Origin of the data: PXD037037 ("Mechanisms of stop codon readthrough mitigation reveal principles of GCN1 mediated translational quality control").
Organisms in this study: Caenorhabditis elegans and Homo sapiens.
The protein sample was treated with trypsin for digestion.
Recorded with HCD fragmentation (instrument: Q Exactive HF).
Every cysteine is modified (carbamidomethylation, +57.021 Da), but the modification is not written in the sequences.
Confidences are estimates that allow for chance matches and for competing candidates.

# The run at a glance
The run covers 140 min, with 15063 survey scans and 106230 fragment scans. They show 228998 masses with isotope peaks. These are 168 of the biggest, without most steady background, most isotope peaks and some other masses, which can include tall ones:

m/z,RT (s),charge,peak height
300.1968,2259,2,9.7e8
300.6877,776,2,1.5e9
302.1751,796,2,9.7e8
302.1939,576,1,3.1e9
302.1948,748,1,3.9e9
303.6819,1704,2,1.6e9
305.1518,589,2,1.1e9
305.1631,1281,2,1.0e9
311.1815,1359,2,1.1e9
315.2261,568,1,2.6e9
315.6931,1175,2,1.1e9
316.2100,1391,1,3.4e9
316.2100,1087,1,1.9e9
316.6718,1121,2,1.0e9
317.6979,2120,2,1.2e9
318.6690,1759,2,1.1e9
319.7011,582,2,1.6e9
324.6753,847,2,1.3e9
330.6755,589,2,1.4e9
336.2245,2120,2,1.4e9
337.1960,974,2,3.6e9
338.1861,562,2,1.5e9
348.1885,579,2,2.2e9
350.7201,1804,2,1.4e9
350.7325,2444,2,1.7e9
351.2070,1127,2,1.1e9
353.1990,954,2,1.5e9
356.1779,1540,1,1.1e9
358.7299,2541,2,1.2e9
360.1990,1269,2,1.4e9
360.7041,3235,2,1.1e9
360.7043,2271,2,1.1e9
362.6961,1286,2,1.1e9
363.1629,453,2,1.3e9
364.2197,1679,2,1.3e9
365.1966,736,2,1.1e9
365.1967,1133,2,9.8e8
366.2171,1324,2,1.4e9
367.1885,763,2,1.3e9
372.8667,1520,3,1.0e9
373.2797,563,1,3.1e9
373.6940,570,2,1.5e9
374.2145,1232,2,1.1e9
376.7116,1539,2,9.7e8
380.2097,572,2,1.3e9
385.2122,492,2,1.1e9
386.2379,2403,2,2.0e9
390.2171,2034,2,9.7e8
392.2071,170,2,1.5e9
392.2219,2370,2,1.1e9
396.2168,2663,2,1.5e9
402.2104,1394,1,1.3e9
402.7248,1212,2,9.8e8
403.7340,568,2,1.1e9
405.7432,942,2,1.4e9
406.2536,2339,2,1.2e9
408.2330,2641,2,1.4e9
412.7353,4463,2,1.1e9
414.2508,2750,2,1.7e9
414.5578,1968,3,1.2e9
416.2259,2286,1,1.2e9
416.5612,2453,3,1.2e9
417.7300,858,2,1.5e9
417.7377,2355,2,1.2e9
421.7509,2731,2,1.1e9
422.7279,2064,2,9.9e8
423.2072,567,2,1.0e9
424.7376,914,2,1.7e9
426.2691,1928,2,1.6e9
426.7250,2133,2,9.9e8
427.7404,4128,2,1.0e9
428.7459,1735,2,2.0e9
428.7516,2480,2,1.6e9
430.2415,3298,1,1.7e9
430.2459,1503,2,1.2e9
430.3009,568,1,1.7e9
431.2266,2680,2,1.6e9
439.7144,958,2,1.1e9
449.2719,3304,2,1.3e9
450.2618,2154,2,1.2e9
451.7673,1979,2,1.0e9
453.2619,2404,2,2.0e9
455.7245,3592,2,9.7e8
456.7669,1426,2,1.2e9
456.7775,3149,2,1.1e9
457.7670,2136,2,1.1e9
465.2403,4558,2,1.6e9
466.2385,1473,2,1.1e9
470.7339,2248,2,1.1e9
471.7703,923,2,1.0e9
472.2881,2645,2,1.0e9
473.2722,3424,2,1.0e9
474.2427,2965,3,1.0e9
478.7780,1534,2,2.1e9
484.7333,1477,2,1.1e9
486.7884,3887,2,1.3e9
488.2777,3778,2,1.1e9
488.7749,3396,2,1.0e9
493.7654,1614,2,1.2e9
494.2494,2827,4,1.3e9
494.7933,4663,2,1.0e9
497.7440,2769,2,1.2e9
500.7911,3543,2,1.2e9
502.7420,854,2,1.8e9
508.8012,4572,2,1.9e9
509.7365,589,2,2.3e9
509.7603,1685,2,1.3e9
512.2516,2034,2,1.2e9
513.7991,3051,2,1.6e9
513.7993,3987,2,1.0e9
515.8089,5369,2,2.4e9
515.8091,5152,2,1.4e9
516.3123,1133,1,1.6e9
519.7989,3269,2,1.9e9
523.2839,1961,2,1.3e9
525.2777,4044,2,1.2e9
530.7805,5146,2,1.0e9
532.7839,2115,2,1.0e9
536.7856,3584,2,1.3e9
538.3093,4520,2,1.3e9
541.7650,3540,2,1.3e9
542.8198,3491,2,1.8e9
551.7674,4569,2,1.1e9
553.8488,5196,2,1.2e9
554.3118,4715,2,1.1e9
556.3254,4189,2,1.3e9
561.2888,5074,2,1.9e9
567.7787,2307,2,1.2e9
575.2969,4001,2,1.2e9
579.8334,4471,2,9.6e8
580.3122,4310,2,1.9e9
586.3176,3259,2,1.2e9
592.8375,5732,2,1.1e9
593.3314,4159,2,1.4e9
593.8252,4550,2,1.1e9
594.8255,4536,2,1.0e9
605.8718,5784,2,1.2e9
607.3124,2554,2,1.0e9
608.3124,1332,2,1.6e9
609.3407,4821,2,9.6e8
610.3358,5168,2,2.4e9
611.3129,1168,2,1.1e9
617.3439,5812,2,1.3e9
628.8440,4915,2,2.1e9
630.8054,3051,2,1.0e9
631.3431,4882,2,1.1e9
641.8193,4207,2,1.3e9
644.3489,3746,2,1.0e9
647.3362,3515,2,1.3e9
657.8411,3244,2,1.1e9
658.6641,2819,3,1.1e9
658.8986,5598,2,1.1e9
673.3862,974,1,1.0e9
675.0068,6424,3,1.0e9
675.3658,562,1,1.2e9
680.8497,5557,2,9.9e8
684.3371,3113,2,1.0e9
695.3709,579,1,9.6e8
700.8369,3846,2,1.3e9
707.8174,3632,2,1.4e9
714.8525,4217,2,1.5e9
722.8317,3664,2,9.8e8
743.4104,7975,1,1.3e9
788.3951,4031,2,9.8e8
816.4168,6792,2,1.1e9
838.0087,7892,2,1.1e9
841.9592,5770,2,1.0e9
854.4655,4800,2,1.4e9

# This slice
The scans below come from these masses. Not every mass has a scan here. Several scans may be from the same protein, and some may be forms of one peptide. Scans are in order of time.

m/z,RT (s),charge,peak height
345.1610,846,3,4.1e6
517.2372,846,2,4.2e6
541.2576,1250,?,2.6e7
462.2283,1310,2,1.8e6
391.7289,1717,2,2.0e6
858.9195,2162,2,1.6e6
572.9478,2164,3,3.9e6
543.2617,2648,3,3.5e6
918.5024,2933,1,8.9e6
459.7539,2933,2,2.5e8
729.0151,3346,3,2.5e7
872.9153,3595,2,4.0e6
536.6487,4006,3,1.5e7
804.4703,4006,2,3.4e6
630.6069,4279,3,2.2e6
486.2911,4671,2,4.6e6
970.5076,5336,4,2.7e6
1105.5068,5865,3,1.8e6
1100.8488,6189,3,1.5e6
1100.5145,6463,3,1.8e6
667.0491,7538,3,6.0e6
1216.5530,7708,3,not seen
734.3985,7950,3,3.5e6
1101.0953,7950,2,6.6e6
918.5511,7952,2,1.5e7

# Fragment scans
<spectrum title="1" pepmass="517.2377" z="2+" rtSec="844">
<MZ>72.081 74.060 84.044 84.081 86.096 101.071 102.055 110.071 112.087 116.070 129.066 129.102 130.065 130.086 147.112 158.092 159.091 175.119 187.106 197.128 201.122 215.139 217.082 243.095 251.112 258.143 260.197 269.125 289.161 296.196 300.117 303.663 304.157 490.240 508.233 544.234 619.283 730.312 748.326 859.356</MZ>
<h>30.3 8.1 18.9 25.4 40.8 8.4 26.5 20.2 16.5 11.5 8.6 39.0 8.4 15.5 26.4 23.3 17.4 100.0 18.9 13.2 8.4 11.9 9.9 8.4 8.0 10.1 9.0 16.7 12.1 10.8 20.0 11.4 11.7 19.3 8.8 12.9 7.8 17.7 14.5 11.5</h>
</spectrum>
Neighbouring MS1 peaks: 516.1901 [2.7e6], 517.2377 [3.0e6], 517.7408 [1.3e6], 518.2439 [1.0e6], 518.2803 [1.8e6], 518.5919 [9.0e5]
Potential peptides:
- EREEWER, almost certain
Source protein: CLK4-associating serine/arginine rich protein (CLASRP, Q8N2M8, Homo sapiens)
Fragment ions:
y1+	175.119
a1+	102.055
y1-NH3+	158.092
y3+	490.240
E-H2O immonium	84.044
b5+	730.312
W immonium	159.091
b2-NH3+	269.125
R-NH3 immonium	112.087
y5+	748.326
b4+	544.234
y2+	304.157
b6+	859.356
precursor-H2O++	508.233
y4+	619.283

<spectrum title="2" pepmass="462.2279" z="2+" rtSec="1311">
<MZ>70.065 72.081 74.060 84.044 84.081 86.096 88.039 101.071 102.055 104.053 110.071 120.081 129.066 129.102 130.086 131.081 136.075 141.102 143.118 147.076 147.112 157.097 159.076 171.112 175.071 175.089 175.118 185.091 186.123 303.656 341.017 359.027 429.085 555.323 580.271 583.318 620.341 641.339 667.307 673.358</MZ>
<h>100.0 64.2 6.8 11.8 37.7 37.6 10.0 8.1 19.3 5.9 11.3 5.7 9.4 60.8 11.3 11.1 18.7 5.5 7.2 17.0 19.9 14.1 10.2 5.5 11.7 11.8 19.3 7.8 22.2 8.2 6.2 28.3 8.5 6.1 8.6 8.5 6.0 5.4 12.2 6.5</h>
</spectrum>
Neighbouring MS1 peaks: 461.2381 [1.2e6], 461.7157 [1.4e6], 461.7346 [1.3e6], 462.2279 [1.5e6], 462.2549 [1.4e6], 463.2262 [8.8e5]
Potential peptides:
- SSETMQLK, highly likely
Source protein: Y+L amino acid transporter 2 (SLC7A6, Q92536, Homo sapiens)
Fragment ions:
y1-H2O+	129.102
K-NH3 immonium	84.081
L/I immonium	86.096
y1+	147.112
E immonium	102.055
a2+	147.076
E-H2O immonium	84.044
b2+	175.071
y1-NH3+	130.086
Q immonium	101.071
T immonium	74.060
y5+	620.341
M immonium	104.053

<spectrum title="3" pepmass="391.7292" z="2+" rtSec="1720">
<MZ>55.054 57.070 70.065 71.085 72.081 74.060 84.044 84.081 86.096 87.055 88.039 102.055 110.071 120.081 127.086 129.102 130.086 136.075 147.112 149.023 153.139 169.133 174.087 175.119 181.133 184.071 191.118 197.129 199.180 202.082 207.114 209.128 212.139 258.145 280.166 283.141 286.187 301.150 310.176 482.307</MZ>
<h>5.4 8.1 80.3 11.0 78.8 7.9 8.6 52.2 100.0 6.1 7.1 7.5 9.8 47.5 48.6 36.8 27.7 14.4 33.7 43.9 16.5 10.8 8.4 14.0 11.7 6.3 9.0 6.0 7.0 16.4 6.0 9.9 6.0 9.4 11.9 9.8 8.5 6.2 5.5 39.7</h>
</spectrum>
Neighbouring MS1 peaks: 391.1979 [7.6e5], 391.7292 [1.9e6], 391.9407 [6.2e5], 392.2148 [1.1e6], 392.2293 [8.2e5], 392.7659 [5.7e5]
Potential peptides: unassigned

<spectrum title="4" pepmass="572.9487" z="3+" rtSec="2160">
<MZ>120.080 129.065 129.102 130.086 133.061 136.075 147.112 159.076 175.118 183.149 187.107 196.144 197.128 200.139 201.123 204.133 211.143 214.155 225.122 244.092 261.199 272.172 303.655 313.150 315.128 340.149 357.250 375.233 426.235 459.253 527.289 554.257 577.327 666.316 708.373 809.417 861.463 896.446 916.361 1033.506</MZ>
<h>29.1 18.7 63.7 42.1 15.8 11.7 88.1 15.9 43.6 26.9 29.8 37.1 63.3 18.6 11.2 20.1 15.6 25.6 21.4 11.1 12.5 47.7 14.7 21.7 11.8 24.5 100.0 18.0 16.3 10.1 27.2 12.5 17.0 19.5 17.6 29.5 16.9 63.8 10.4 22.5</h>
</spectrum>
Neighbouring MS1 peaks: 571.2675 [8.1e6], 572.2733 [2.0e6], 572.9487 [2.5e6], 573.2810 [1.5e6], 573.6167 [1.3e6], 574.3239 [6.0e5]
Potential peptides:
- QLDAGAQHSTMTSTLR, highly likely
Source protein: Coiled-coil domain-containing protein 138 (CCDC138, Q96M89, Homo sapiens)
Fragment ions:
y8+	896.446
y1+	175.118
y7+	809.417
a2+	214.155
b3-NH3+	340.149
y9+	1033.506
b2-NH3+	225.122
b7-H2O+	666.316
y6+	708.373
y5+	577.327
int. DAGA	315.128
int. DAG	244.092
y4-NH3+	459.253

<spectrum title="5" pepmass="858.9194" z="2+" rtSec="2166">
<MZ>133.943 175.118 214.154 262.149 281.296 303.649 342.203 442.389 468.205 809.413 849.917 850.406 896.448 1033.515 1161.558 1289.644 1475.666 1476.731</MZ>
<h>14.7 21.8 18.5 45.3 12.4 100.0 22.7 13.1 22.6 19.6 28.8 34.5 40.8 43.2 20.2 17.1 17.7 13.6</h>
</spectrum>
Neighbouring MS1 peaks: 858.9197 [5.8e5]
The same neutral mass as scan 4, at another charge and at about the same time. Recurring here: scan 4's y1+, y7+, y8+ and y9+.
Potential peptides:
- QLDAGAQHSTMTSTLR, highly likely
Source protein: Coiled-coil domain-containing protein 138 (CCDC138, Q96M89, Homo sapiens)
Fragment ions:
y9+	1033.515
y8+	896.448
precursor-NH3++	850.406
precursor-H2O++	849.917
b5-NH3+	468.205
y1+	175.118
y10+	1161.558
y7+	809.413
a2+	214.154
y14+	1475.666
y12+	1289.644

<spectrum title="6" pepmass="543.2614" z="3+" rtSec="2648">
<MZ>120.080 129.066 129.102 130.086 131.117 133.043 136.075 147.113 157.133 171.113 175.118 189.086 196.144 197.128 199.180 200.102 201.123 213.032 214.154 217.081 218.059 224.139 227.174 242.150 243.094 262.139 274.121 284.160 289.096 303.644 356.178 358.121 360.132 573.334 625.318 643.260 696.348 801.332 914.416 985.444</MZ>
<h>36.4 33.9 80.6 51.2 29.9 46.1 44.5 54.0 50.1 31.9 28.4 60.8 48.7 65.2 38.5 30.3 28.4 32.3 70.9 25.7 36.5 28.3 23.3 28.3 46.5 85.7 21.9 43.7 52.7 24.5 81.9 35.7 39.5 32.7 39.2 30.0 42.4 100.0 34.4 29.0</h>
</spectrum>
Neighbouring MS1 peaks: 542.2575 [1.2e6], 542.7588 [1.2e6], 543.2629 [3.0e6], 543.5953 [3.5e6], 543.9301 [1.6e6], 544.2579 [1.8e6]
Potential peptides:
- QLLCGAAIGTHEDDK, almost certain
Source protein: Inosine-5'-monophosphate dehydrogenase 2 (IMPDH2, P12268, Homo sapiens)
Fragment ions:
y7+	801.332
y2+	262.139
y1-H2O+	129.102
a2+	214.154
y3++	189.086
y1+	147.113
int. CGA	289.096
y1-NH3+	130.086
C(cam) immonium	133.043
b7-H2O+	696.348
int. CGAA	360.132
b6-H2O+	625.318
y8+	914.416
int. GAA	200.102
y5+	643.260
y9+	985.444
b2+	242.150
b2-H2O+	224.139

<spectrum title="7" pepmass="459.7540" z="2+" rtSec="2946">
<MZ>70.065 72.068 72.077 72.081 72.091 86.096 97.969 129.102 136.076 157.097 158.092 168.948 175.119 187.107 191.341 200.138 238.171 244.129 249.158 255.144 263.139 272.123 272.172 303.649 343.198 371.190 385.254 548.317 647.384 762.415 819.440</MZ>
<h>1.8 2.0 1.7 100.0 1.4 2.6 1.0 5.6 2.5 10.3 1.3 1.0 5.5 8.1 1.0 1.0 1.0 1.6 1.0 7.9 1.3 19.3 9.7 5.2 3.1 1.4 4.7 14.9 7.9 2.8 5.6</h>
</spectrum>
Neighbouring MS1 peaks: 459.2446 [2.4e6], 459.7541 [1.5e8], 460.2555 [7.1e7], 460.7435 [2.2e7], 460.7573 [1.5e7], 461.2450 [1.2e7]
Potential peptides:
- VGDVYIPR, almost certain
Source protein: Serine/arginine-rich splicing factor 2 (SRSF2, Q01130, Homo sapiens) (or a close relative)
Fragment ions:
V immonium	72.081
b3+	272.123
y4+	548.317
b2+	157.097
y2+	272.172
y5+	647.384
y2-NH3+	255.144
a2+	129.102
y7+	819.440
y1+	175.119
y3+	385.254
a4+	343.198
y6+	762.415
L/I immonium	86.096
Y immonium	136.076
P immonium	70.065
a3+	244.129
b4+	371.190
int. VY	263.139
y1-NH3+	158.092

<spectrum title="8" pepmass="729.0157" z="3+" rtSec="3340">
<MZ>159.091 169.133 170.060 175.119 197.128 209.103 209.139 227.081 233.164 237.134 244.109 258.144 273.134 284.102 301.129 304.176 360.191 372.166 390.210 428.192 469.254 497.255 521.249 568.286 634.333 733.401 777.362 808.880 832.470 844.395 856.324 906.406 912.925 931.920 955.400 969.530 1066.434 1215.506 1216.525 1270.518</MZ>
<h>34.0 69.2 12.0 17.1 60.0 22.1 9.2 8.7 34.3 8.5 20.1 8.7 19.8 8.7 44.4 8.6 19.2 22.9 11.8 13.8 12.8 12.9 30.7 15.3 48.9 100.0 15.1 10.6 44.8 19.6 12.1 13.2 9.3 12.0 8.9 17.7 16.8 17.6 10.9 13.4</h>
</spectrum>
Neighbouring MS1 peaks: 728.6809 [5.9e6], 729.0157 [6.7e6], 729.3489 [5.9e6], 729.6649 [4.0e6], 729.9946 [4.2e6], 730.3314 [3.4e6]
Potential peptides:
- PVYHALSDCGDHVVIMNTR at M+1, highly likely
Source protein: Large ribosomal subunit protein uL13m (MRPL13, Q9BYD1, Homo sapiens)
Fragment ions:
y6+	733.401
a2+	169.133
b2+	197.128
y5+	634.333
y7+	832.470
int. YH	301.129
y4+	521.249
int. YHA	372.166
int. HA	209.103
int. YH-CO	273.134
y15++	844.395
b3+	360.191
y8+	969.530
b11+	1215.506
y1+	175.119
b5+	568.286
b4+	497.255
a4+	469.254
y3+	390.210
y14++	808.880
y16++	912.925
int. HV-CO	209.139
int. HV	237.134

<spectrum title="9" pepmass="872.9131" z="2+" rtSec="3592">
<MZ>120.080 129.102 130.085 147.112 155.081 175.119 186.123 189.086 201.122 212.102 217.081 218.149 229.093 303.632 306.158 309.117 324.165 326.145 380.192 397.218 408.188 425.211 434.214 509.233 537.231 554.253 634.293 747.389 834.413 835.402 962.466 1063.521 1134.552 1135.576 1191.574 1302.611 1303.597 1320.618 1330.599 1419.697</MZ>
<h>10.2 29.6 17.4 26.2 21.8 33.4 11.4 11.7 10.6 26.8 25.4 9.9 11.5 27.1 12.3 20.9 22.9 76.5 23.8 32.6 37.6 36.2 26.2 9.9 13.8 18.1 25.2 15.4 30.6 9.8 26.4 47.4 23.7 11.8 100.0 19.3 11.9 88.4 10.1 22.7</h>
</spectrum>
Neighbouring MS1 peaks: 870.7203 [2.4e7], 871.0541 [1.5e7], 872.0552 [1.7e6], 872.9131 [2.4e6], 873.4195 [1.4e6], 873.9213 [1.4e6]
Potential peptides:
- PGGNVEGATQSLAEQMR, almost certain
Source protein: Sequestosome-1 (SQSTM1, Q13501, Homo sapiens)
Fragment ions:
y11+	1191.574
y12+	1320.618
b4+	326.145
y9+	1063.521
b5-NH3+	408.188
b5+	425.211
y1+	175.119
a5+	397.218
y7+	834.413
b3+	212.102
y8+	962.466
y3+	434.214
y5+	634.293
y10+	1134.552
y13+	1419.697
b2+	155.081
b4-NH3+	309.117
y12-H2O+	1302.611
b6+	554.253
y6+	747.389
b6-NH3+	537.231
y2+	306.158
y12-NH3+	1303.597
int. GGN	229.093
int. SL	201.122

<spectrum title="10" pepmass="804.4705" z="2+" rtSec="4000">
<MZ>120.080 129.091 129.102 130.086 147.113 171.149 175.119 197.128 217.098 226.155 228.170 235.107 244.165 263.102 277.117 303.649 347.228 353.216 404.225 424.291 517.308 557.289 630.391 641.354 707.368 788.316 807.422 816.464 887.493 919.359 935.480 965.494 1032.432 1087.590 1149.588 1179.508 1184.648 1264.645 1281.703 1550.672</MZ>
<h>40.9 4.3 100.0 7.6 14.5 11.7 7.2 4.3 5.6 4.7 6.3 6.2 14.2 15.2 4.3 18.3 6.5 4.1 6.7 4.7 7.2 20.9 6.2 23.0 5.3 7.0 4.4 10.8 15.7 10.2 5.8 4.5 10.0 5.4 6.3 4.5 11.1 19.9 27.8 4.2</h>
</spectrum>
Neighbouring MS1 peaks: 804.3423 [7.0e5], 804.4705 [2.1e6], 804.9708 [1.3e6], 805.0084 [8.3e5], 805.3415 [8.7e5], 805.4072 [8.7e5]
Potential peptides:
- VVKPPGQDLVVESLK, highly likely
Source protein: Coiled-coil domain-containing protein 138 (CCDC138, Q96M89, Homo sapiens)
Fragment ions:
y1-H2O+	129.102
y12+	1281.703
y12++	641.354
y1+	147.113
a2+	171.149
y11+	1184.648
y1-NH3+	130.086
b10++	517.308
y3+	347.228
y10+	1087.590
b4+	424.291

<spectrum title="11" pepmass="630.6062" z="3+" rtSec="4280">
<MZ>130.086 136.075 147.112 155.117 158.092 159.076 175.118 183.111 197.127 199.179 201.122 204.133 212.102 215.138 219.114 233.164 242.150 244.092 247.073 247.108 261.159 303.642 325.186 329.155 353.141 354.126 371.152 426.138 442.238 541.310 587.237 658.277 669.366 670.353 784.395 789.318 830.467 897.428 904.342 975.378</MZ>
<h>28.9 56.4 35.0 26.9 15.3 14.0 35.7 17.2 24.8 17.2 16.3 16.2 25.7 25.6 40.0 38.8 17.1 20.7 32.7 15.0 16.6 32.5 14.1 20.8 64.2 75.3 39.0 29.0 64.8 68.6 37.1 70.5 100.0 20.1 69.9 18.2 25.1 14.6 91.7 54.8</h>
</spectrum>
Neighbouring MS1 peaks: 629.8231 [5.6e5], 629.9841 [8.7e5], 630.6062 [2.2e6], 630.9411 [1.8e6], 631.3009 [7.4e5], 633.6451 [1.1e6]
Potential peptides:
- RDAEDAMDAMDGAVLD(-18.01)GR, highly likely
Source protein: Serine/arginine-rich splicing factor 2 (SRSF2, Q01130, Homo sapiens)
Fragment ions:
y7+	669.366
b8+	904.342
b6+	658.277
y8+	784.395
y5+	541.310
y4+	442.238
b9+	975.378
b5+	587.237
y1+	175.118
int. MD	247.073
y3+	329.155
int. DGA	244.092
b7+	789.318
y1-NH3+	158.092
y9-H2O+	897.428

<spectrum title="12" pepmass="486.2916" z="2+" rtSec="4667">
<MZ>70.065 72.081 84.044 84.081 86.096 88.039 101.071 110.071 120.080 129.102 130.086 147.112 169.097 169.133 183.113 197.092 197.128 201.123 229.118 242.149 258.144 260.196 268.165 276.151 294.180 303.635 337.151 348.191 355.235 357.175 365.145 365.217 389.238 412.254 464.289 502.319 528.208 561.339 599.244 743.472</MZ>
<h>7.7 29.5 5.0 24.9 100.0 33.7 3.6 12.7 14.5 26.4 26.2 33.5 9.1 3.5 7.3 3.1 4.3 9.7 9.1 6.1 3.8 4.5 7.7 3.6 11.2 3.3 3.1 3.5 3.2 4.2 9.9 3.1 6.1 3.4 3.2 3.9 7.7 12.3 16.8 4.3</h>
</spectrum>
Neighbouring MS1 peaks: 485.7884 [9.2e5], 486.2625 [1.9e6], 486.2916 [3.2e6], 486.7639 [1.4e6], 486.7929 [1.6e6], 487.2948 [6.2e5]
Potential peptides:
- LDLQILEK, almost certain
Source protein: Coiled-coil domain-containing protein 138 (CCDC138, Q96M89, Homo sapiens)
Fragment ions:
L/I immonium	86.096
D immonium	88.039
y1+	147.112
y1-H2O+	129.102
y1-NH3+	130.086
K-NH3 immonium	84.081
a2+	201.123
b2+	229.118
int. LQ	242.149
y3+	389.238
E-H2O immonium	84.044
y6+	743.472
int. DLQ	357.175
y4+	502.319
y2-H2O+	258.144
y2+	276.151
Q immonium	101.071
int. LQI	355.235

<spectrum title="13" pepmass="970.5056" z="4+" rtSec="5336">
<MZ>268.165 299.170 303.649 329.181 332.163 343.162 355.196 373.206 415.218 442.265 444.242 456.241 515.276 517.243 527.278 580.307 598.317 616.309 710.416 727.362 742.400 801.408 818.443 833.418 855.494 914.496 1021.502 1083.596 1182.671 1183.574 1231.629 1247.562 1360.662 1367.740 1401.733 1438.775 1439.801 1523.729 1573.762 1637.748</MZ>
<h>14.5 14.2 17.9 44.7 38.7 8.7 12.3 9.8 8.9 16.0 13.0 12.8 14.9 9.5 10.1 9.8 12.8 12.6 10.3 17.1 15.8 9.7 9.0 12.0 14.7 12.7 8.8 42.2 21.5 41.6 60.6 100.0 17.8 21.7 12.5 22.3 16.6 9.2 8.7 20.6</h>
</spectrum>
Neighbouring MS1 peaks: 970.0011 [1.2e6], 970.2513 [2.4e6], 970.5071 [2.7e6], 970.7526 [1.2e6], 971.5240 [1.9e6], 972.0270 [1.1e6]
Potential peptides:
- SLTAGWHVELDPFTASTPLGPVDFGNVVATLDPRAAR at M+1, about even
- TNLIVNYLPQNMTQDELRSLFSSIGEVESAKLIR, less likely
Source protein: Glutaminyl-peptide cyclotransferase-like protein (QPCTL, Q9NXS2, Homo sapiens), if the peptide is right
Fragment ions, assuming the first:
y21++	1083.596
b13++	727.362
b6+	616.309
b4-H2O+	355.196
b4+	373.206
y15++	801.408

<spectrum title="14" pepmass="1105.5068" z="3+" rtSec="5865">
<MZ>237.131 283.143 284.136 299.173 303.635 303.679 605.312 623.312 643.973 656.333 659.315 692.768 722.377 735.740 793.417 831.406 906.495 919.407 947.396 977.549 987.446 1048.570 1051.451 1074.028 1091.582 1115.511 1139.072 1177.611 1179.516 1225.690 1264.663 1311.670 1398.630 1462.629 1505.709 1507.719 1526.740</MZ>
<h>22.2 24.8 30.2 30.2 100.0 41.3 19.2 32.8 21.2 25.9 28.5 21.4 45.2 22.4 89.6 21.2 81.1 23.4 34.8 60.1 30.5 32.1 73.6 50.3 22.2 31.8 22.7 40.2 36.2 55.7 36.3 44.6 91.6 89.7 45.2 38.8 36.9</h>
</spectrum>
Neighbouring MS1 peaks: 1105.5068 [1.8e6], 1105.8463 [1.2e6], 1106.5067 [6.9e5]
Potential peptides:
- VHLDSAVALAAESPVNMM(+15.99)PWQGDTNNM(+15.99)IDR, about even
- VHLDSAVALAAESPVNM(+15.99)MPWQGDTNNM(+15.99)IDR, about even
Source protein: CLK4-associating serine/arginine rich protein (CLASRP, Q8N2M8, Homo sapiens)
Fragment ions, assuming the first:
y12-CH4SO+	1398.630
y12+	1462.629
b8+	793.417
b9+	906.495
y9+	1051.451
b10+	977.549
b7+	722.377
b12+	1177.611
b13+	1264.663
y10+	1179.516
b6+	623.312
b11+	1048.570
y9-CH4SO+	987.446
int. PW	284.136
b2+	237.131
b6-H2O+	605.312

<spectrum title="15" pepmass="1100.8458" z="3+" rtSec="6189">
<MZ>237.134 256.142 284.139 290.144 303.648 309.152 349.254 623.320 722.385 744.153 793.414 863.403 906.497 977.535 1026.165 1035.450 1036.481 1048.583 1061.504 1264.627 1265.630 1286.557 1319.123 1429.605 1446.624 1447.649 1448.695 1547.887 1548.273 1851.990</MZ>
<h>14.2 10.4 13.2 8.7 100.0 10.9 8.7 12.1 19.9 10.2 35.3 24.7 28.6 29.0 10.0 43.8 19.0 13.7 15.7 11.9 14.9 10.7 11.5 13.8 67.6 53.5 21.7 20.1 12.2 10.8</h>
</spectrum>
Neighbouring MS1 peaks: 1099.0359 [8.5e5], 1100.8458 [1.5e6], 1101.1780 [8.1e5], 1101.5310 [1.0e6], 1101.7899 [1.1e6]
Potential peptides:
- VHLDSAVALAAESPVNMM(+15.99)PWQGDTNNMIDR at M+2, about even
- VHLDSAVALAAESPVNM(+15.99)MPWQGDTNNMIDR at M+2, about even
Source protein: CLK4-associating serine/arginine rich protein (CLASRP, Q8N2M8, Homo sapiens)
Fragment ions, assuming the first:
y12+	1446.624
y9+	1035.450
b8+	793.414
b10+	977.535
b9+	906.497
y7+	863.403
b7+	722.385
b2+	237.134
y12-NH3+	1429.605
b11+	1048.583
int. PW	284.139
b6+	623.320
int. PW-CO	256.142
y2+	290.144

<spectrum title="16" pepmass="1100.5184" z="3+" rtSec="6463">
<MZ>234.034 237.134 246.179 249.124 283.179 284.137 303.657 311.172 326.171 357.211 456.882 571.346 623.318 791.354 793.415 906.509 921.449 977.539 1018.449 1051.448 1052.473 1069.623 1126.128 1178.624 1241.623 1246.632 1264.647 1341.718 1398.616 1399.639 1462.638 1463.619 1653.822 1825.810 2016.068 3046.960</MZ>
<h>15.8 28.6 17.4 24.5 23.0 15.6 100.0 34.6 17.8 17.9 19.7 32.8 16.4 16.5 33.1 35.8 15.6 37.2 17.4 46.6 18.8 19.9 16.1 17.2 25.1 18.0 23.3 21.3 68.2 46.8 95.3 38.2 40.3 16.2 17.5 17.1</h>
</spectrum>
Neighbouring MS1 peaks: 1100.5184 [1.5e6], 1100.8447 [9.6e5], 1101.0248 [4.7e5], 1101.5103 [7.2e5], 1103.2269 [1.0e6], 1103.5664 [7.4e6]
Potential peptides:
- VHLDSAVALAAESPVNMMPWQGDTNNM(+15.99)IDR at M+1, more likely than not
- VHLDSAVALAAESPVN(+0.98)MMPWQGDTNNM(+15.99)IDR, less likely
Source protein: CLK4-associating serine/arginine rich protein (CLASRP, Q8N2M8, Homo sapiens)
Fragment ions, assuming the first:
y12+	1462.638
y9+	1051.448
b10+	977.539
b9+	906.509
int. PVN	311.172
b8+	793.415
b2+	237.134
b13+	1264.647
y18-H2O++	1052.473
b13-H2O+	1246.632
b6+	623.318

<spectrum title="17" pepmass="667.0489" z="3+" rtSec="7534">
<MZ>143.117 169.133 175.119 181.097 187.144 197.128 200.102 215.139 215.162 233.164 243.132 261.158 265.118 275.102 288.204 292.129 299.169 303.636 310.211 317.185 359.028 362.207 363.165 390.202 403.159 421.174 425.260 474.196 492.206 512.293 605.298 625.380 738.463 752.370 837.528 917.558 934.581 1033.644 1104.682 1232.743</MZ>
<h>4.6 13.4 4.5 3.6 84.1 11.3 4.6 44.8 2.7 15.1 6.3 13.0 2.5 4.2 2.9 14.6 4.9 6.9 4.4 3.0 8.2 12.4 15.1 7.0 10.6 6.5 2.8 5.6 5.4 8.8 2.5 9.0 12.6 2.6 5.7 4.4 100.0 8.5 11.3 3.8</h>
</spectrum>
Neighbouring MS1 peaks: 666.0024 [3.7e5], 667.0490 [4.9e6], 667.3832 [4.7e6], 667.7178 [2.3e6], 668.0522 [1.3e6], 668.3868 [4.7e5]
Potential peptides:
- TLFLEYQAVPVILSHLR, almost certain
Source protein: Coiled-coil domain-containing protein 138 (CCDC138, Q96M89, Homo sapiens)
Fragment ions:
y8+	934.581
a2+	187.144
b2+	215.139
int. LF-CO	233.164
int. YQA	363.165
int. YQ	292.129
int. LF	261.158
y6+	738.463
b3+	362.207
y10+	1104.682
b2-H2O+	197.128
int. EYQ-H2O	403.159
y5+	625.380
y4+	512.293
y9+	1033.644
int. FLE	390.202
int. EYQ	421.174
int. LE	243.132
y7+	837.528
int. EYQA	492.206
int. QAV	299.169
int. QA	200.102
y1+	175.119
y8-NH3+	917.558
int. PVI	310.211
y11+	1232.743
y2+	288.204
y3+	425.260

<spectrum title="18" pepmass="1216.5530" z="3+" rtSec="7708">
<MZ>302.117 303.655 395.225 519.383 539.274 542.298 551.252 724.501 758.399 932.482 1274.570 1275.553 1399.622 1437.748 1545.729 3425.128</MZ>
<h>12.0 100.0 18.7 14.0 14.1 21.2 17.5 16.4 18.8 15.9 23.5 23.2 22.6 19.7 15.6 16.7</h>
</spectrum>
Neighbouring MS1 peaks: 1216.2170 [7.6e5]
Potential peptides: unidentified

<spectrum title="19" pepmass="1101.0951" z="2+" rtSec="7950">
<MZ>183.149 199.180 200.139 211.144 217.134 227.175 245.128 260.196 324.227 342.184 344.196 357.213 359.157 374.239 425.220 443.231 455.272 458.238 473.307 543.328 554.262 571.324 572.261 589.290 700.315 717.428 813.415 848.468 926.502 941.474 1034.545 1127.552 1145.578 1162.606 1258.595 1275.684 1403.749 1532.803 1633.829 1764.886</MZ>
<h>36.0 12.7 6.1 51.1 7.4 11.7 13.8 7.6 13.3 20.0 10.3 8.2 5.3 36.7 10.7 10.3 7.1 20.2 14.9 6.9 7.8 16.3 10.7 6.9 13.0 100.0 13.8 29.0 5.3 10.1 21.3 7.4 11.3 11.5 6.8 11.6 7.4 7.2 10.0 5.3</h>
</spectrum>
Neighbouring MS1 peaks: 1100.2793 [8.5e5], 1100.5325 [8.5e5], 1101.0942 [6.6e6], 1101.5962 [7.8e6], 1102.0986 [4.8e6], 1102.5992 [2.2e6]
Potential peptides:
- LLPLMTEQLQWMPFVNIK, almost certain
Source protein: Coiled-coil domain-containing protein 138 (CCDC138, Q96M89, Homo sapiens)
Fragment ions:
y6+	717.428
int. LP	211.144
y3+	374.239
int. LP-CO	183.149
y7+	848.468
y8+	1034.545
int. PFVN	458.238
int. PLM	342.184
int. PFVNI	571.324
y4+	473.307
int. PF	245.128
b3+	324.227
a2+	199.180
b2+	227.175
y10+	1275.684
y9+	1162.606
y9-NH3+	1145.578
int. PFV	344.196
int. PLMT	443.231
y13+	1633.829
y3-NH3+	357.213
y2+	260.196
y11+	1403.749
int. PF-CO	217.134
y12+	1532.803
int. TEQ	359.157
b8+	926.502
y14+	1764.886

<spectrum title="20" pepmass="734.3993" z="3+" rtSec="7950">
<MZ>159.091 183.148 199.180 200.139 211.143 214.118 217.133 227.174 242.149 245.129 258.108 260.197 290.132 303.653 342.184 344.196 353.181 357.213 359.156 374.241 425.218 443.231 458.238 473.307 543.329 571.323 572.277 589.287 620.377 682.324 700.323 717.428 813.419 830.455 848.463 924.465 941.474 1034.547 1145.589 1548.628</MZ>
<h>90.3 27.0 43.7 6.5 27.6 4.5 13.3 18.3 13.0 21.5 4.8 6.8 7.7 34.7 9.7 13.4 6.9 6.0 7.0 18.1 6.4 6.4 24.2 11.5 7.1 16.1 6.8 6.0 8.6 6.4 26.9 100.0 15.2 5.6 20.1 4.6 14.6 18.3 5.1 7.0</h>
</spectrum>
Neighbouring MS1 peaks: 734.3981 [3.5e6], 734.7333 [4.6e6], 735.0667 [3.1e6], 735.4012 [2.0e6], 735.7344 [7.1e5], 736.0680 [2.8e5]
Same neutral mass as scan 19, in a different charge state and at about the same time. Recurring here: that scan's b2+, y2+, y3+, y4+, y6+, y7+ and y8+.
Potential peptides:
- LLPLMTEQLQWMPFVNIK, highly likely
Source protein: Coiled-coil domain-containing protein 138 (CCDC138, Q96M89, Homo sapiens)
Fragment ions:
y6+	717.428
W immonium	159.091
a2+	199.180
int. LP	211.143
int. LP-CO	183.148
int. PFVN	458.238
int. LM	245.129
y7+	848.463
b2+	227.174
y8+	1034.547
y3+	374.241
int. PFVNI	571.323
int. PFV	344.196
int. QL	242.149
y4+	473.307
int. PLM	342.184
y5+	620.377
int. TEQ	359.156
y2+	260.197
int. PLMTE	572.277
int. PLMT	443.231
y3-NH3+	357.213
y9-NH3+	1145.589
int. EQ	258.108
int. VN	214.118

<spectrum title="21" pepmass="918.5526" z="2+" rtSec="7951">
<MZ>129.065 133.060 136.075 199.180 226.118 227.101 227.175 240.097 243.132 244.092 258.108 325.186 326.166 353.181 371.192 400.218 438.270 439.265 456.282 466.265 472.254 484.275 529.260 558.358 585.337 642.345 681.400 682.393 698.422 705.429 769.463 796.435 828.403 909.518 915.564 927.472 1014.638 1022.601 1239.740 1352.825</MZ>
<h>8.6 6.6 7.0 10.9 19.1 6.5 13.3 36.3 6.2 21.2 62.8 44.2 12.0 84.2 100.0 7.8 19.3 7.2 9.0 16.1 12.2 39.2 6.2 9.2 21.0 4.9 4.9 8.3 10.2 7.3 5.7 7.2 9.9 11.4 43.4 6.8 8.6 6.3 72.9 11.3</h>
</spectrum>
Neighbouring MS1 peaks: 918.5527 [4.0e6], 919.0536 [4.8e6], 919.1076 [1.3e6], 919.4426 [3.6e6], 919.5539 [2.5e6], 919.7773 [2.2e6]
Potential peptides:
- EQLIIPQVPLFNILAK, almost certain
Source protein: Ubiquitin carboxyl-terminal hydrolase 39 (USP39, Q53GS9, Homo sapiens)
Fragment ions:
b3+	371.192
b3-H2O+	353.181
y11+	1239.740
b2+	258.108
int. PQV	325.186
y8+	915.564
b4+	484.275
b2-H2O+	240.097
int. PLFNI	585.337
int. IPQV	438.270
int. PQ	226.118
b4-H2O+	466.265
int. LI	227.175
int. PLFN	472.254
y12+	1352.825
int. LI-CO	199.180
int. PLFNIL	698.422
y5+	558.358
a4+	456.282
y9+	1014.638
int. PQVPLF	682.393
y6+	705.429

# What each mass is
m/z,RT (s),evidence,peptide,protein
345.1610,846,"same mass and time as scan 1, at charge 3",EREEWER,CLASRP
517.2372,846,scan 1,EREEWER,CLASRP
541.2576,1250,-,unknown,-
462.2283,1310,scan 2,SSETMQLK,SLC7A6
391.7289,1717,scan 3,unknown,-
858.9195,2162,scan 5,QLDAGAQHSTMTSTLR,CCDC138
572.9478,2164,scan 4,QLDAGAQHSTMTSTLR,CCDC138
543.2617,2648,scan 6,QLLCGAAIGTHEDDK,IMPDH2
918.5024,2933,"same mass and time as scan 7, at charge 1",VGDVYIPR,SRSF2 (or a close relative)
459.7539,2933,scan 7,VGDVYIPR,SRSF2 (or a close relative)
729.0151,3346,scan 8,PVYHALSDCGDHVVIMNTR at M+1,MRPL13
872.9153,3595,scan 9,PGGNVEGATQSLAEQMR,SQSTM1
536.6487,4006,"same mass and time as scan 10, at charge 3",VVKPPGQDLVVESLK,CCDC138
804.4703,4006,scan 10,VVKPPGQDLVVESLK,CCDC138
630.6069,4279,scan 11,RDAEDAMDAMDGAVLD(-18.01)GR,SRSF2
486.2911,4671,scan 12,LDLQILEK,CCDC138
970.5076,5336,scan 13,SLTAGWHVELDPFTASTPLGPVDFGNVVATLDPRAAR at M+1 (only a guess),"QPCTL, if the peptide is right"
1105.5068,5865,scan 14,VHLDSAVALAAESPVNMM(+15.99)PWQGDTNNM(+15.99)IDR (site uncertain),CLASRP
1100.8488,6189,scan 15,VHLDSAVALAAESPVNMM(+15.99)PWQGDTNNMIDR at M+2 (site uncertain),CLASRP
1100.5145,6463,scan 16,VHLDSAVALAAESPVNMMPWQGDTNNM(+15.99)IDR at M+1 (uncertain),CLASRP
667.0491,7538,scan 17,TLFLEYQAVPVILSHLR,CCDC138
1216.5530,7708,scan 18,unknown,-
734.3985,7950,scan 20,LLPLMTEQLQWMPFVNIK,CCDC138
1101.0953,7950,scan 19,LLPLMTEQLQWMPFVNIK,CCDC138
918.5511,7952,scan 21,EQLIIPQVPLFNILAK,USP39

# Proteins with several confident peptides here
- Scans 1, 14, 15 and 16: 2 peptides of CLK4-associating serine/arginine rich protein (CLASRP, Q8N2M8, Homo sapiens). These scans cover residues 50-79 and 633-639 of its 674 residues.
- Scans 4, 5, 10, 12, 17, 19 and 20: 5 peptides of Coiled-coil domain-containing protein 138 (CCDC138, Q96M89, Homo sapiens). These scans cover residues 5-19, 403-420, 435-450, 527-543 and 592-599 of its 665 residues.
- Scans 7 and 11: 2 peptides of Serine/arginine-rich splicing factor 2 (SRSF2, Q01130, Homo sapiens). These scans cover residues 40-47 and 66-83 of its 221 residues. 1 of the peptides could also come from a close relative.